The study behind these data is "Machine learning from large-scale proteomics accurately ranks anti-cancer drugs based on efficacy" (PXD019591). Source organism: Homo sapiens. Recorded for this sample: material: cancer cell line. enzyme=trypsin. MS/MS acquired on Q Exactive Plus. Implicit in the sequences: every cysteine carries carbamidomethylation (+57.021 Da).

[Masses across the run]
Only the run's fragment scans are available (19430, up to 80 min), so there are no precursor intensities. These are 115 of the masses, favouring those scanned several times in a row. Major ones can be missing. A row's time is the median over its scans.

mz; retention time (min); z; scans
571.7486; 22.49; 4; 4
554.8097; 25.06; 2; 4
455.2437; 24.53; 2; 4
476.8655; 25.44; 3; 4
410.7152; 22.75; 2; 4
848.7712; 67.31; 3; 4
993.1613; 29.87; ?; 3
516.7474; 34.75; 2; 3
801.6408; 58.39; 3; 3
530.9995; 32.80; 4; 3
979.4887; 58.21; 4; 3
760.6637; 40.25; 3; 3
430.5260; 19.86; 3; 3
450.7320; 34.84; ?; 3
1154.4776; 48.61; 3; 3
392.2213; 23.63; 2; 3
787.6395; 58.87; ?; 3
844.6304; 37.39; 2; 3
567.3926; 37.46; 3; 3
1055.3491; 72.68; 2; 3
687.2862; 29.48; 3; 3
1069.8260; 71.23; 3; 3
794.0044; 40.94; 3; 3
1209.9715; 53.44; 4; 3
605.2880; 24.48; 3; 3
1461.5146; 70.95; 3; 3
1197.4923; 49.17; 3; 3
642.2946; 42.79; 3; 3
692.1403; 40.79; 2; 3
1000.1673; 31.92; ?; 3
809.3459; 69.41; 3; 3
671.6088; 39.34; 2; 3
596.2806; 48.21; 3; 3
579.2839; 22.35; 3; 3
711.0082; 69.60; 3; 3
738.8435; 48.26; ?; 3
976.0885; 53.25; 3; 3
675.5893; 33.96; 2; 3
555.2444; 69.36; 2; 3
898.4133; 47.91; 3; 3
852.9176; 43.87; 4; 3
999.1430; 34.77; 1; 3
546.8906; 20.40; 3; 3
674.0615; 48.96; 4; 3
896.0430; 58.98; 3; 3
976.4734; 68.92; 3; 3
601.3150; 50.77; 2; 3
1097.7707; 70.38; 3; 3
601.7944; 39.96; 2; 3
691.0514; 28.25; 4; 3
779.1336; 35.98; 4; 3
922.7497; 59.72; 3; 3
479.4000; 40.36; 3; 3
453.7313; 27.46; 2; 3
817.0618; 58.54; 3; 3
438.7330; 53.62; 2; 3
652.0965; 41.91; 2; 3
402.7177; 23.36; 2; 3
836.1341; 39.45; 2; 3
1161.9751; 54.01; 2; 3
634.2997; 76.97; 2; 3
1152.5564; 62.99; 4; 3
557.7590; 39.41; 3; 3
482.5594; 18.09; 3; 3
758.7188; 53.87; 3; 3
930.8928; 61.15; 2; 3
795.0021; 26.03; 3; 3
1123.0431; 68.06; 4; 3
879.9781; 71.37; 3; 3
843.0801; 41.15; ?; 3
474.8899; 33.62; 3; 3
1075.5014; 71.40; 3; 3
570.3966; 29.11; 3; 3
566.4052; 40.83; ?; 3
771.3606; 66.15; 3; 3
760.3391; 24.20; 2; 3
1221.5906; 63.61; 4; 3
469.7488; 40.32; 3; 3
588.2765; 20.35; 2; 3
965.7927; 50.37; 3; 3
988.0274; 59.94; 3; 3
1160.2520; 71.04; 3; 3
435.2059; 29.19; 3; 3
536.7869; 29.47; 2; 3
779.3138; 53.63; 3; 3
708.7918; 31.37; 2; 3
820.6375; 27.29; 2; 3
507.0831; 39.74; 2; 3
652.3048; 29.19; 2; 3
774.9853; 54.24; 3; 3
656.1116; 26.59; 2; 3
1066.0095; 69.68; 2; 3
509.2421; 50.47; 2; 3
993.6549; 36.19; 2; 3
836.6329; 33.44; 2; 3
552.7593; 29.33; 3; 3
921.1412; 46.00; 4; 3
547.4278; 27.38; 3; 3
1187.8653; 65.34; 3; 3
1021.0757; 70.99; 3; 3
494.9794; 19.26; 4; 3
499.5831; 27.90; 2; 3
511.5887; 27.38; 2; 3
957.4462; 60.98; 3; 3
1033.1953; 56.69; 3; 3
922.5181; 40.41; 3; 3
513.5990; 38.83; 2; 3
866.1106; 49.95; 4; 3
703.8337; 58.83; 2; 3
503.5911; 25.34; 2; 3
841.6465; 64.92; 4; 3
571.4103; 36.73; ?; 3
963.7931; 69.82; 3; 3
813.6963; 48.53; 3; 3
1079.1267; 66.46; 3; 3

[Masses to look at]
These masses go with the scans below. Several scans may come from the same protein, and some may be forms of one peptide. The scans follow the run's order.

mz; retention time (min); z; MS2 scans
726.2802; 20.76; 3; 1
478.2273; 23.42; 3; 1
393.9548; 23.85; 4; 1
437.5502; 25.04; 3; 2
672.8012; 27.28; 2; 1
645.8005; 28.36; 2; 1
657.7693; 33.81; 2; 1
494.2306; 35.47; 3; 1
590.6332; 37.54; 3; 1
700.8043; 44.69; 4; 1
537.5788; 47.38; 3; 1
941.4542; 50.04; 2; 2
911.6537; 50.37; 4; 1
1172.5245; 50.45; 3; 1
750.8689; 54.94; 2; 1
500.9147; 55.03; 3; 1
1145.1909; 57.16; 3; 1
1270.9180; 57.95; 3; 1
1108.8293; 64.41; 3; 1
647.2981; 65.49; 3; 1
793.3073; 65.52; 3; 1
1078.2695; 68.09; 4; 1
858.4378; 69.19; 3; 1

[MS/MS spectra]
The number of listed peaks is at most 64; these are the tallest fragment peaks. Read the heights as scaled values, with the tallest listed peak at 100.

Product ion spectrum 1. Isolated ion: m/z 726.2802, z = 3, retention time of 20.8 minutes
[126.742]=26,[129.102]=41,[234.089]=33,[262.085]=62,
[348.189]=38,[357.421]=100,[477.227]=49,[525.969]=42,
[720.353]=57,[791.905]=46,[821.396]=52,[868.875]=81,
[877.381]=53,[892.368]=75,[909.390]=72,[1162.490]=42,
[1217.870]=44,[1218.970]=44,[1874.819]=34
Annotation: 129.102 [y1-H2O+], 234.089 [a2+], 262.085 [b2+], 348.189 [y4+], 477.227 [y5+], 720.353 [y8+], 821.396 [y9+], 909.390 [y19-H3PO4++]
Proposed sequence: TCSS[+79.9663]M[+15.9949]TSHGSSHTSGVESGGK
Conf.: very low
Lower-ranked matches: TCSSM[+15.9949]TS[+79.9663]HGSSHTSGVESGGK (very low); TCSSM[+15.9949]TSHGS[+79.9663]SHTSGVESGGK (very low); TCS[+79.9663]SM[+15.9949]TSHGSSHTSGVESGGK (very low)
From: FERM domain-containing protein 6 (FRMD6, Q96NE9), if the peptide is right

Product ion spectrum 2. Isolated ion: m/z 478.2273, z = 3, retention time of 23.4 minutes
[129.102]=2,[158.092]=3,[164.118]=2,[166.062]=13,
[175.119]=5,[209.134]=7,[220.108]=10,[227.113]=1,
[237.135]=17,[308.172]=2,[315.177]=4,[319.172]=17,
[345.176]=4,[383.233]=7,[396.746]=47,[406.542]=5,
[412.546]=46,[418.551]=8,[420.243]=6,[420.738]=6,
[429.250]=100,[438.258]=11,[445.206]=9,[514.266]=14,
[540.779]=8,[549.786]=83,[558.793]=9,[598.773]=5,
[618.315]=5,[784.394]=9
Annotation: 158.092 [y1-NH3+], 175.119 [y1+], 237.135 [b2+], 308.172 [b3+], 315.177 [int. ASR], 319.172 [y3+], 445.206 [y12+++], 514.266 [y10-H3PO4++], 549.786 [y11-H3PO4++], 598.773 [y11++], 618.315 [y12-H3PO4++], 784.394 [y8-H3PO4+]
Proposed sequence: VHASRPAS[+79.9663]LDSGR
Conf.: fairly high
Lower-ranked matches: VHAS[+79.9663]RPASLDSGR (very low)
From: Girdin (CCDC88A, Q3V6T2)

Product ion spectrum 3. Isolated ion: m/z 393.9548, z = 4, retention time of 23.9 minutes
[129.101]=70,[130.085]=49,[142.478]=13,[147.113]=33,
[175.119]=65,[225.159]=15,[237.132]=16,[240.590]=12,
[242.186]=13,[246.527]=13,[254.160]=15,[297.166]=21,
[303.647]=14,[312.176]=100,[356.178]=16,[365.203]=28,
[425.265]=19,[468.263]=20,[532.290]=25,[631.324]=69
Annotation: 175.119 [y1+], 225.159 [b2-NH3+], 242.186 [b2+], 254.160 [int. RP], 312.176 [y2+], 425.265 [y3+], 468.263 [y8++], 532.290 [y9++], 631.324 [b11++]
Proposed sequence: KLS[+79.9663]TQDRPAAIHR
Conf.: medium
Lower-ranked matches: KLST[+79.9663]QDRPAAIHR (very low)
From: Protein cordon-bleu (COBL, O75128)

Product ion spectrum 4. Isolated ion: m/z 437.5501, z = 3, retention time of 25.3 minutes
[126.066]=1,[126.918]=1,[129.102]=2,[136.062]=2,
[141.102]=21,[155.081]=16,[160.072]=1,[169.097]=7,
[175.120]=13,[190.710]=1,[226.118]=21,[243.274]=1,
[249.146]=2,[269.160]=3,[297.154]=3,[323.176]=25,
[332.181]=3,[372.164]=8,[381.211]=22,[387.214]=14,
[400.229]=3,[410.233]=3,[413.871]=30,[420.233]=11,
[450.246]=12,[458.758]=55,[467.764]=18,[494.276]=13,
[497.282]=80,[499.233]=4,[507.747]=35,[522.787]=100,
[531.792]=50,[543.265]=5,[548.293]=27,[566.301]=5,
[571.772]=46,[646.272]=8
Annotation: 141.102 [a2+], 155.081 [int. PG], 169.097 [b2+], 175.120 [y1+], 226.118 [b3+], 249.146 [y4++], 269.160 [a4+], 297.154 [b4+], 400.229 [y3+], 410.233 [y7-H3PO4++], 413.871 [y11+++], 458.758 [y8-H3PO4++], 494.276 [y9-H3PO4++], 497.282 [y4+], 499.233 [y8-NH3++], 507.747 [y8++], 522.787 [y10-H3PO4++], 543.265 [y9++], 566.301 [y5-H3PO4+], 571.772 [y10++], 646.272 [y5-H2O+]
Proposed sequence: APGAPPRS[+79.9663]PPQR
Conf.: high
From: Isoform 3 of Na(+)/H(+) exchange regulatory cofactor NHE-RF2 (NHERF2, Q15599-3)

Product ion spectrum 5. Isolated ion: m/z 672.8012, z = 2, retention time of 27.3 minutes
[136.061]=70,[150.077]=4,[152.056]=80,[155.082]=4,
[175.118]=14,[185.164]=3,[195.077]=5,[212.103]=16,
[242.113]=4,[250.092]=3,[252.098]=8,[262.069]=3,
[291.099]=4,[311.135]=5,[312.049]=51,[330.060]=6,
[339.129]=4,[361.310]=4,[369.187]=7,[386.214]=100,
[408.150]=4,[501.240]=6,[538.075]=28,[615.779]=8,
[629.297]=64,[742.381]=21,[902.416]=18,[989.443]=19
Annotation: 155.082 [int. PG], 175.118 [y1+], 195.077 [b2-NH3+], 212.103 [b2+], 242.113 [int. PGS], 252.098 [b3-NH3+], 339.129 [b4-NH3+], 369.187 [y3-NH3+], 386.214 [y3+], 501.240 [y4+], 615.779 [y12++], 629.297 [y6+], 742.381 [y7+], 902.416 [y8+], 989.443 [y9+]
Proposed sequence: NPGSSCIGADPNR
Conf.: high
From: Carboxypeptidase A4 (CPA4, Q9UI42)

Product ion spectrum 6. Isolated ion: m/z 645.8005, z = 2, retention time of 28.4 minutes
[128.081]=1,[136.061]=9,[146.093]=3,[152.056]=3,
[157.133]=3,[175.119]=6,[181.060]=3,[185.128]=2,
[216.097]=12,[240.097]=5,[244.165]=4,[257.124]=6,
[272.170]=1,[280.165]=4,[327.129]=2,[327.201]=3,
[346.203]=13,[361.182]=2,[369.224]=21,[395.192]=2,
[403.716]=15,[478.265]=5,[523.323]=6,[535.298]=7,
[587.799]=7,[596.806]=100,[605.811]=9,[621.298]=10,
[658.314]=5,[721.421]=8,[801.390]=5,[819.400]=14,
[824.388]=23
Annotation: none
Proposed sequence: no reliable match

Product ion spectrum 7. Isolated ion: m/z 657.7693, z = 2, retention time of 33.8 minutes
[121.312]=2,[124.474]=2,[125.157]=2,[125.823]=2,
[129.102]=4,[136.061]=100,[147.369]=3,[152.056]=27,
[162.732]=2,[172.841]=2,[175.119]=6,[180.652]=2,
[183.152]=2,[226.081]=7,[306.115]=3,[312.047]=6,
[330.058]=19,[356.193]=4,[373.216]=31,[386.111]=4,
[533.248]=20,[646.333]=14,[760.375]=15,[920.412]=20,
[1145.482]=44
Annotation: 175.119 [y1+], 356.193 [y3-NH3+], 373.216 [y3+], 533.248 [y4+], 646.333 [y5+], 760.375 [y6+], 920.412 [y7+]
Proposed sequence: VS[+79.9663]QCNLCPTR
Conf.: high
From: SPATS2-like protein (SPATS2L, Q9NUQ6)

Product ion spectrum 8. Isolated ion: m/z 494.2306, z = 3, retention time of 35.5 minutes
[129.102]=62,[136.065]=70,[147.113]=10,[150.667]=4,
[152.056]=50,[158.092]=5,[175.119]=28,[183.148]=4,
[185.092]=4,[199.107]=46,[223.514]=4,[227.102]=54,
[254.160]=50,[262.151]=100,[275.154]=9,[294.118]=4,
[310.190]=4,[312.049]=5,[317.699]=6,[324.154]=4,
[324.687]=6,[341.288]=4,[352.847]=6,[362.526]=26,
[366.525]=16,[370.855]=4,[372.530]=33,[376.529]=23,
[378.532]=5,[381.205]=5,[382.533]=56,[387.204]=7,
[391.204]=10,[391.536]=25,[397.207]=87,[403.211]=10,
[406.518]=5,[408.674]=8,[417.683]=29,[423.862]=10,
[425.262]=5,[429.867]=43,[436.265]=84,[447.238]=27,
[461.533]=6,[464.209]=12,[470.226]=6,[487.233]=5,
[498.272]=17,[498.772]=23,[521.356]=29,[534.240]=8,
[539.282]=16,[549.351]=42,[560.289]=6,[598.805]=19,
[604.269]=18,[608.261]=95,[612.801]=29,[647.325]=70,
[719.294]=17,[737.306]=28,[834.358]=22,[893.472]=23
Annotation: 158.092 [y1-NH3+], 175.119 [y1+], 254.160 [b2+], 262.151 [y2+], 397.207 [int. LPEG], 408.674 [y8-H2O++], 417.683 [y8++], 436.265 [b4-H3PO4+], 464.209 [y4+], 534.240 [b4+], 549.351 [b5-H3PO4+], 608.261 [y6+], 647.325 [b5+], 719.294 [y7-H2O+], 737.306 [y7+], 834.358 [y8+]
Proposed sequence: RPS[+79.9663]ILPEGSSDSR
Conf.: high
From: Rho guanine nucleotide exchange factor 5 (ARHGEF5, Q12774)

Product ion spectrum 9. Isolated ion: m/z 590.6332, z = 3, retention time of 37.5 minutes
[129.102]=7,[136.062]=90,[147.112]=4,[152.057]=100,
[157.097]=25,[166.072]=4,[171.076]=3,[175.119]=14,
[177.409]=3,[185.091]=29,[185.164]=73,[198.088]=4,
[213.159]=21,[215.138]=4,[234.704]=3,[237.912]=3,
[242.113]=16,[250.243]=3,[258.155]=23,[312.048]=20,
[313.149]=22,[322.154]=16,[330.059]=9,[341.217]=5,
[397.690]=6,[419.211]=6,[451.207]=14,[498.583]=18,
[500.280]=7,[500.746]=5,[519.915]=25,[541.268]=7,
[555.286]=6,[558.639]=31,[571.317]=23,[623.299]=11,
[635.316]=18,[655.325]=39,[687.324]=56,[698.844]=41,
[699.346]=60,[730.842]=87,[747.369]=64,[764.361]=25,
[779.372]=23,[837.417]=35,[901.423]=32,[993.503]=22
Annotation: 175.119 [y1+], 185.164 [a2+], 213.159 [b2+], 242.113 [int. PSG], 258.155 [y2-CH4SO+], 313.149 [int. PSGA], 322.154 [y2+], 419.211 [y7-CH4SO++], 451.207 [y7++], 500.280 [y4-CH4SO+], 500.746 [y8++], 519.915 [y15+++], 571.317 [y5-CH4SO+], 623.299 [y11++], 635.316 [y5+], 655.325 [y13-CH4SO++], 687.324 [y13++], 698.844 [y14-CH4SO++], 699.346 [y14-CH4SO++ iso1], 730.842 [y14++], 747.369 [y15-CH4SO++], 764.361 [y6+], 779.372 [y15++], 837.417 [y7-CH4SO+], 901.423 [y7+], 993.503 [y9-CH4SO+]
Proposed sequence: IVPSGASTGVHEALEM[+15.9949]R
Conf.: high
From: Enolase 1 (ENO1, P00924, Saccharomyces cerevisiae), a common contaminant

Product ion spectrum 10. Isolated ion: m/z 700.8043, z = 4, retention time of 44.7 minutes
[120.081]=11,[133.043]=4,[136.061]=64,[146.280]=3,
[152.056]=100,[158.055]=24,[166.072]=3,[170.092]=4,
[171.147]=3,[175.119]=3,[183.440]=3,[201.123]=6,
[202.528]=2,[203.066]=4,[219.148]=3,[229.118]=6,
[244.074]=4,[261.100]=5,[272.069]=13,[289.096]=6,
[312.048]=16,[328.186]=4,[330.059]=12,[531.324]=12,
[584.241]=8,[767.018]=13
Annotation: none
Proposed sequence: unknown

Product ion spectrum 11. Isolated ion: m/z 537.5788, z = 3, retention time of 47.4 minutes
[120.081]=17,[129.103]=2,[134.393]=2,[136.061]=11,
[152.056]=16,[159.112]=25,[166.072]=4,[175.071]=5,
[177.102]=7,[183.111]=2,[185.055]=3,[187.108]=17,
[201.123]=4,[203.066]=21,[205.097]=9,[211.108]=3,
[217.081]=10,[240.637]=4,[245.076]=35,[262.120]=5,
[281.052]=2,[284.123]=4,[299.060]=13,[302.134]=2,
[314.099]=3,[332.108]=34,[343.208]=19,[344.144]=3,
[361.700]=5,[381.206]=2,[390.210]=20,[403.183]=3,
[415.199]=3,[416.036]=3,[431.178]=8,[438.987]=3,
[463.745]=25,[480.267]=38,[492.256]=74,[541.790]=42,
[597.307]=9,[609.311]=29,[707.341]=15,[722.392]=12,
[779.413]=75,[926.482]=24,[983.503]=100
Annotation: none
Proposed sequence: no confident match

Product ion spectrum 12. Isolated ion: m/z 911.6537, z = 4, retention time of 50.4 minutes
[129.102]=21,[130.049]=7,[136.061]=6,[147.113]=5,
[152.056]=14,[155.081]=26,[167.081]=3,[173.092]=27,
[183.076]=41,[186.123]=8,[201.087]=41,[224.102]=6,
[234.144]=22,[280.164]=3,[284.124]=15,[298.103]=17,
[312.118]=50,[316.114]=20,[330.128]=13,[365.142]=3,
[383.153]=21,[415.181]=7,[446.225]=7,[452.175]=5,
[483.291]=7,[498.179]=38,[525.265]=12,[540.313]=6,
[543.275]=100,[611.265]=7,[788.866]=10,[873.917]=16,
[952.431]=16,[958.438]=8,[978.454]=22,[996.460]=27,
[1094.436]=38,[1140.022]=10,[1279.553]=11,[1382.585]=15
Annotation: 129.102 [y1-H2O+], 147.113 [y1+], 155.081 [int. GP], 173.092 [a2+], 183.076 [b2-H2O+], 186.123 [int. GK], 201.087 [b2+], 234.144 [y2+], 284.124 [int. PGE], 298.103 [int. EAD-H2O], 312.118 [b3-H2O+], 316.114 [int. EAD], 330.128 [b3+], 383.153 [b4-H2O+], 446.225 [y4+], 483.291 [int. PSLGK], 498.179 [b5-H2O+], 525.265 [y5-H2O+], 543.275 [y5+], 611.265 [b6-H2O+], 788.866 [y15++], 873.917 [y17++], 996.460 [y10-H3PO4+], 1094.436 [y10+], 1140.022 [y22++], 1279.553 [y12+]
Proposed sequence: EAEADLSFDSYHSTQTDLGPSLGKPGETS[+79.9663]PPDSK
Conf.: medium
Lower-ranked matches: EAEADLSFDSYHSTQTDLGPSLGKPGET[+79.9663]SPPDSK (very low)
From: Ankycorbin (RAI14, Q9P0K7)

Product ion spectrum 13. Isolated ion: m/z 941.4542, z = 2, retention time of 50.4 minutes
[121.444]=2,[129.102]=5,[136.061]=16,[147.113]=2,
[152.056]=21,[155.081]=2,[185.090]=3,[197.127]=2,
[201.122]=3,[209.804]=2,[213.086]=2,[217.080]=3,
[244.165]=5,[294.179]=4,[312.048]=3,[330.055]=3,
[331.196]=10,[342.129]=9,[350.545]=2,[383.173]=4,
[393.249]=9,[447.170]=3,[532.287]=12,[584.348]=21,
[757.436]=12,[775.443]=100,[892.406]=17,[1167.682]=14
Annotation: 129.102 [y1-H2O+], 147.113 [y1+], 185.090 [int. SP], 197.127 [int. PV], 213.086 [b2-H2O+], 217.080 [int. SE], 244.165 [y2+], 294.179 [int. PPV], 331.196 [y3+], 342.129 [b3-H2O+], 393.249 [int. PPVV], 447.170 [b4+], 532.287 [int. PPLHS], 584.348 [y11++], 757.436 [y7-H2O+], 775.443 [y7+], 1167.682 [y11+]
Proposed sequence: [+42.0106]-TSESTS[+79.9663]PPVVPPLHSPK
Conf.: medium
Lower-ranked matches: [+42.0106]-TS[+79.9663]ESTSPPVVPPLHSPK (very low); [+42.0106]-TSEST[+79.9663]SPPVVPPLHSPK (very low)
From: Cold shock domain-containing protein C2 (CSDC2, Q9Y534)

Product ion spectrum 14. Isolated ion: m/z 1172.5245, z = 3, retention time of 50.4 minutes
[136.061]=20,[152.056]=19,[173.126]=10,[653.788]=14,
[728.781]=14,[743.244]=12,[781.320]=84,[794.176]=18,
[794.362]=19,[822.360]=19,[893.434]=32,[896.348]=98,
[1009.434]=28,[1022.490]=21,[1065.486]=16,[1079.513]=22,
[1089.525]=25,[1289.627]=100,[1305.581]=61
Annotation: 173.126 [a2+], 781.320 [y8+], 794.362 [b7+], 893.434 [b8+], 896.348 [y9+], 1009.434 [y10+], 1022.490 [b9+], 1079.513 [b10+], 1289.627 [b12+], 1305.581 [y13+]
Proposed sequence: VTPTEEHVEGPLPS[+79.9663]PVTNGTSPAQLN[+0.9840]GGSACSSR isolated at M+1
Conf.: fairly high
From: Isoform 3 of Na(+)/H(+) exchange regulatory cofactor NHE-RF2 (NHERF2, Q15599-3) (or a close relative)

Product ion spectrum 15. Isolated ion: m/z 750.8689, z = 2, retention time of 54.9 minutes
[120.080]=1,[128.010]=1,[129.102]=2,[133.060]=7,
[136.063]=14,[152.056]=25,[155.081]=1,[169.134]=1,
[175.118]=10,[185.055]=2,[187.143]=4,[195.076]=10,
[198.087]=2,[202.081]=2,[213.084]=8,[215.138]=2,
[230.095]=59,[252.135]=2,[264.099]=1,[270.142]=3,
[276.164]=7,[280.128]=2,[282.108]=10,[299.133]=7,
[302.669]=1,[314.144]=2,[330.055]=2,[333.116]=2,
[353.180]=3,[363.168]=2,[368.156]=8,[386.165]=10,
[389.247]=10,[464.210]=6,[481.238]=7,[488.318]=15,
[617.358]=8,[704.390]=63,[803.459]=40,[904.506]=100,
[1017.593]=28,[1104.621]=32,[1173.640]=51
Annotation: 175.118 [y1+], 187.143 [int. LT-CO], 213.084 [b2-NH3+], 215.138 [int. LT], 276.164 [y2+], 299.133 [b3-H3PO4+], 386.165 [b4-H3PO4+], 389.247 [y3+], 488.318 [y4+], 617.358 [y5+], 704.390 [y6+], 803.459 [y7+], 904.506 [y8+], 1017.593 [y9+], 1104.621 [y10+], 1173.640 [y11-H3PO4+]
Proposed sequence: TQS[+79.9663]SLTVSEVLTR
Conf.: high
From: Leucine zipper protein 1 (LUZP1, Q86V48)

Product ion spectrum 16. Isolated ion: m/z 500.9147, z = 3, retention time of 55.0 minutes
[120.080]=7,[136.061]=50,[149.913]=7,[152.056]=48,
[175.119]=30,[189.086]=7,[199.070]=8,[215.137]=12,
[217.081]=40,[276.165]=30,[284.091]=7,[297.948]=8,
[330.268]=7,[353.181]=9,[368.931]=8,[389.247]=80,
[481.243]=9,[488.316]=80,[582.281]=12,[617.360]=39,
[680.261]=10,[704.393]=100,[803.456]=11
The same neutral mass as scan 15, in a different charge state and at about the same time. A modification may sit on another residue here, which would move the fragments between the two sites. The peaks in common include scan 15's y1+, y2+, y3+, y4+, y5+, y6+ and y7+.
Annotation: 175.119 [y1+], 189.086 [int. SE-CO], 199.070 [int. SE-H2O], 215.137 [int. LT], 217.081 [int. SE], 276.165 [y2+], 389.247 [y3+], 488.316 [y4+], 617.360 [y5+], 680.261 [b6-H2O+], 704.393 [y6+], 803.456 [y7+]
Proposed sequence: T[+79.9663]QSSLTVSEVLTR
Conf.: low
Lower-ranked matches: TQS[+79.9663]SLTVSEVLTR (very low); TQSS[+79.9663]LTVSEVLTR (very low)
From: Leucine zipper protein 1 (LUZP1, Q86V48)

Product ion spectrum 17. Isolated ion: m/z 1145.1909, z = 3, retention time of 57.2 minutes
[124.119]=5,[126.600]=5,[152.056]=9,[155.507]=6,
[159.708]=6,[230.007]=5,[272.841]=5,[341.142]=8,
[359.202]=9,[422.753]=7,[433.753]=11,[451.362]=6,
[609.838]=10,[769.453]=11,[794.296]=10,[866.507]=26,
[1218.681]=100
Annotation: 341.142 [int. PQD], 359.202 [y3+], 433.753 [y8++], 609.838 [y12++], 769.453 [y7+], 866.507 [y8+], 1218.681 [y12+]
Proposed sequence: TSSDSALHTSVM[+15.9949]NPS[+79.9663]PQDTYPGPTPPSILPSR
Conf.: very low
Lower-ranked matches: TSS[+79.9663]DSALHTSVM[+15.9949]NPSPQDTYPGPTPPSILPSR (very low); TSSDS[+79.9663]ALHTSVM[+15.9949]NPSPQDTYPGPTPPSILPSR (very low); TS[+79.9663]SDSALHTSVM[+15.9949]NPSPQDTYPGPTPPSILPSR (very low)
From: CREB-regulated transcription coactivator 2 (CRTC2, Q53ET0), if the peptide is right

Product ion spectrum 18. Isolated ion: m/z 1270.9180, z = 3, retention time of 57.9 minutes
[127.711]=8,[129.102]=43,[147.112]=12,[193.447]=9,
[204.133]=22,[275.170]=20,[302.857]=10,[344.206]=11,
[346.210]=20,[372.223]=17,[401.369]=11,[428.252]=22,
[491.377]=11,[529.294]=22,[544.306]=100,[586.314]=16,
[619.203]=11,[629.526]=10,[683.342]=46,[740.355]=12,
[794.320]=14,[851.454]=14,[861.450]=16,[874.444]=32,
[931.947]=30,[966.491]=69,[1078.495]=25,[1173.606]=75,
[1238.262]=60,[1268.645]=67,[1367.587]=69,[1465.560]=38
Annotation: 129.102 [y1-H2O+], 147.112 [y1+], 204.133 [y2+], 275.170 [y3+], 346.210 [y4+], 428.252 [b4+], 529.294 [b5+], 544.306 [y6+], 586.314 [b6+], 683.342 [b14++], 851.454 [b9+], 874.444 [b18++], 931.947 [b19++], 966.491 [b10+], 1078.495 [y11-H3PO4+], 1173.606 [b24++], 1238.262 [precursor-H3PO4+++], 1268.645 [b13+], 1367.587 [y14-H3PO4+], 1465.560 [y14+]
Proposed sequence: KEGITGPPADSSKPIGPDDAIDALSSDFTCGS[+79.9663]PTAAGK
Conf.: medium
Lower-ranked matches: KEGITGPPADSSKPIGPDDAIDALSSDFT[+79.9663]CGSPTAAGK (very low)
From: Calpastatin (CAST, P20810)

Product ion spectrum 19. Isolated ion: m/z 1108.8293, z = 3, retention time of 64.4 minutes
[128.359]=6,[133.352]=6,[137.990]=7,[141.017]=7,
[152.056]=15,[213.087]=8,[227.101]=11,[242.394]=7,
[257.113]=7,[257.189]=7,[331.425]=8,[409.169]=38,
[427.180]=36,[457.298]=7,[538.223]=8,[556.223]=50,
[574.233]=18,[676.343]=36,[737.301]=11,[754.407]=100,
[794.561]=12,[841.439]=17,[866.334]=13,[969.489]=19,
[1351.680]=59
Annotation: 227.101 [int. PE], 257.113 [b2+], 427.180 [b4-H2O+], 556.223 [b5-H2O+], 574.233 [b5+], 676.343 [y14++], 737.301 [b6+], 754.407 [y7+], 841.439 [y8+], 866.334 [b7+], 969.489 [y10+], 1351.680 [y14+]
Proposed sequence: [+42.0106]-VDSTEYEVASQPEVETS[+79.9663]PLGDGASPGPEQVK
Conf.: low
Lower-ranked matches: [+42.0106]-VDSTEYEVAS[+79.9663]QPEVETSPLGDGASPGPEQVK (low); [+42.0106]-VDSTEYEVASQPEVET[+79.9663]SPLGDGASPGPEQVK (very low)
From: Y+L amino acid transporter 1 (SLC7A7, Q9UM01)

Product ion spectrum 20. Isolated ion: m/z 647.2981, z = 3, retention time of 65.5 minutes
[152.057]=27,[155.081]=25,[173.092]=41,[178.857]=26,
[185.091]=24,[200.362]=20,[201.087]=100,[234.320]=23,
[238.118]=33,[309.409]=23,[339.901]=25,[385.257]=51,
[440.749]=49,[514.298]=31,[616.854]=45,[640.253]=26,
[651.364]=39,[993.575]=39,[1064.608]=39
Annotation: 173.092 [a2+], 185.091 [int. PS], 201.087 [b2+], 385.257 [y3+], 440.749 [y8-H3PO4++], 514.298 [y4+], 616.854 [y12-H3PO4++], 993.575 [y9-H3PO4+], 1064.608 [y10-H3PO4+]
Proposed sequence: AEELS[+79.9663]PAALS[+79.9663]PSLEPIR
Conf.: medium
Lower-ranked matches: AEELS[+79.9663]PAALSPS[+79.9663]LEPIR (very low)
From: Rho guanine nucleotide exchange factor 5 (ARHGEF5, Q12774)

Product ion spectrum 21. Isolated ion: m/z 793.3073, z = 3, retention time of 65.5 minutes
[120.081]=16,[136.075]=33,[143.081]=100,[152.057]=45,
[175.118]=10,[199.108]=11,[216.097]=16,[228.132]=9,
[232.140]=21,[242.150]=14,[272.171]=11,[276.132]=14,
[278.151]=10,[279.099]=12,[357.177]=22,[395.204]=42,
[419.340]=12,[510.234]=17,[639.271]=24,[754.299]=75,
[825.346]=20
Annotation: none
Proposed sequence: unknown

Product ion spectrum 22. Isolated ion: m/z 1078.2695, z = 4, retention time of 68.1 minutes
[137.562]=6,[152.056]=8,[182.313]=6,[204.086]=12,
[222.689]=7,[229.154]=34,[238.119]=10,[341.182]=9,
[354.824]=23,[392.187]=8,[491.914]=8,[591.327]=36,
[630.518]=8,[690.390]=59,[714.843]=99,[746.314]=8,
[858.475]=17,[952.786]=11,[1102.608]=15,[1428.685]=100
Annotation: 341.182 [b3+], 591.327 [b5+], 690.390 [b6+], 714.843 [y12++], 858.475 [b8+], 952.786 [y26+++], 1102.608 [b10+], 1428.685 [y12+]
Proposed sequence: [+42.0106]-AQVLHVPAPFPGTPGPAS[+79.9663]PPAFPAKDPDPPYSVETPYGYR
Conf.: low
Lower-ranked matches: [+42.0106]-AQVLHVPAPFPGT[+79.9663]PGPASPPAFPAKDPDPPYSVETPYGYR (very low)
From: KN motif and ankyrin repeat domain-containing protein 2 (KANK2, Q63ZY3), if the peptide is right

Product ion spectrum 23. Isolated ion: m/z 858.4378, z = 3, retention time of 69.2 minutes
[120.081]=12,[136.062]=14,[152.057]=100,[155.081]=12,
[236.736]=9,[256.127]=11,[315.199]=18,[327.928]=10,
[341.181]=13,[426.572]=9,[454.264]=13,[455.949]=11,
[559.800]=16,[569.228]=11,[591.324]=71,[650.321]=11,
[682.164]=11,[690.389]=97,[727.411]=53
Annotation: 120.081 [imm. F], 155.081 [int. PG], 256.127 [int. PGT], 315.199 [y3+], 341.181 [b3+], 454.264 [b4+], 559.800 [y12-H3PO4++], 591.324 [b5+], 690.389 [b6+], 727.411 [y7+]
Proposed sequence: [+42.0106]-AQVLHVPAPFPGTPGPAS[+79.9663]PPAFPAK
Conf.: fairly high
From: KN motif and ankyrin repeat domain-containing protein 2 (KANK2, Q63ZY3)

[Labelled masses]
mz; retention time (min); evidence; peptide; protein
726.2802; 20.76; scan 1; TCSS[+79.9663]M[+15.9949]TSHGSSHTSGVESGGK (only a guess); FRMD6, if the peptide is right
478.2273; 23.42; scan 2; VHASRPAS[+79.9663]LDSGR (site uncertain); CCDC88A
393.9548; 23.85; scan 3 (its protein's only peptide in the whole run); KLS[+79.9663]TQDRPAAIHR (site uncertain); COBL (rests on one peptide)
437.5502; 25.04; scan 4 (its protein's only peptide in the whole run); APGAPPRS[+79.9663]PPQR; NHERF2 (rests on one peptide)
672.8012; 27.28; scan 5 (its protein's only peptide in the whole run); NPGSSCIGADPNR; CPA4 (rests on one peptide)
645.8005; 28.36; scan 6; no label; -
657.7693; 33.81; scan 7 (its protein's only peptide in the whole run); VS[+79.9663]QCNLCPTR; SPATS2L (rests on one peptide)
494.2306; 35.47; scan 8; RPS[+79.9663]ILPEGSSDSR; ARHGEF5
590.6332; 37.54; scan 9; IVPSGASTGVHEALEM[+15.9949]R; ENO1 of Saccharomyces cerevisiae, a contaminant
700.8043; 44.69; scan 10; no label; -
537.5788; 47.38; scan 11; no label; -
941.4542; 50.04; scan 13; [+42.0106]-TSESTS[+79.9663]PPVVPPLHSPK (site uncertain); CSDC2
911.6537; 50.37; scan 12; EAEADLSFDSYHSTQTDLGPSLGKPGETS[+79.9663]PPDSK (site uncertain); RAI14
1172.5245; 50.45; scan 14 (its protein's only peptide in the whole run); VTPTEEHVEGPLPS[+79.9663]PVTNGTSPAQLN[+0.9840]GGSACSSR isolated at M+1; NHERF2 (or a close relative) (rests on one peptide)
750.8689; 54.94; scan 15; TQS[+79.9663]SLTVSEVLTR; LUZP1
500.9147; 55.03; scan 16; T[+79.9663]QSSLTVSEVLTR (site uncertain); LUZP1
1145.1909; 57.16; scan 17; TSSDSALHTSVM[+15.9949]NPS[+79.9663]PQDTYPGPTPPSILPSR (only a guess); CRTC2, if the peptide is right
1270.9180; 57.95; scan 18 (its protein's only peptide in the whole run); KEGITGPPADSSKPIGPDDAIDALSSDFTCGS[+79.9663]PTAAGK (site uncertain); CAST (rests on one peptide)
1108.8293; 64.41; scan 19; [+42.0106]-VDSTEYEVASQPEVETS[+79.9663]PLGDGASPGPEQVK (site uncertain); SLC7A7
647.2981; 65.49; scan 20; AEELS[+79.9663]PAALS[+79.9663]PSLEPIR (site uncertain); ARHGEF5
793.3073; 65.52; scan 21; no label; -
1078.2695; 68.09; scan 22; [+42.0106]-AQVLHVPAPFPGTPGPAS[+79.9663]PPAFPAKDPDPPYSVETPYGYR (only a guess); KANK2, if the peptide is right
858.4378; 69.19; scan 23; [+42.0106]-AQVLHVPAPFPGTPGPAS[+79.9663]PPAFPAK; KANK2

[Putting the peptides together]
- Scans 4 and 14: 2 peptides of Isoform 3 of Na(+)/H(+) exchange regulatory cofactor NHE-RF2 (NHERF2, Q15599-3). These scans cover residues 13-24 and 130-163 of its 226 residues. 1 of the peptides could also come from a close relative.
- Scans 8 and 20: 2 peptides of Rho guanine nucleotide exchange factor 5 (ARHGEF5, Q12774). These scans cover residues 441-457 and 1042-1054 of its 1597 residues.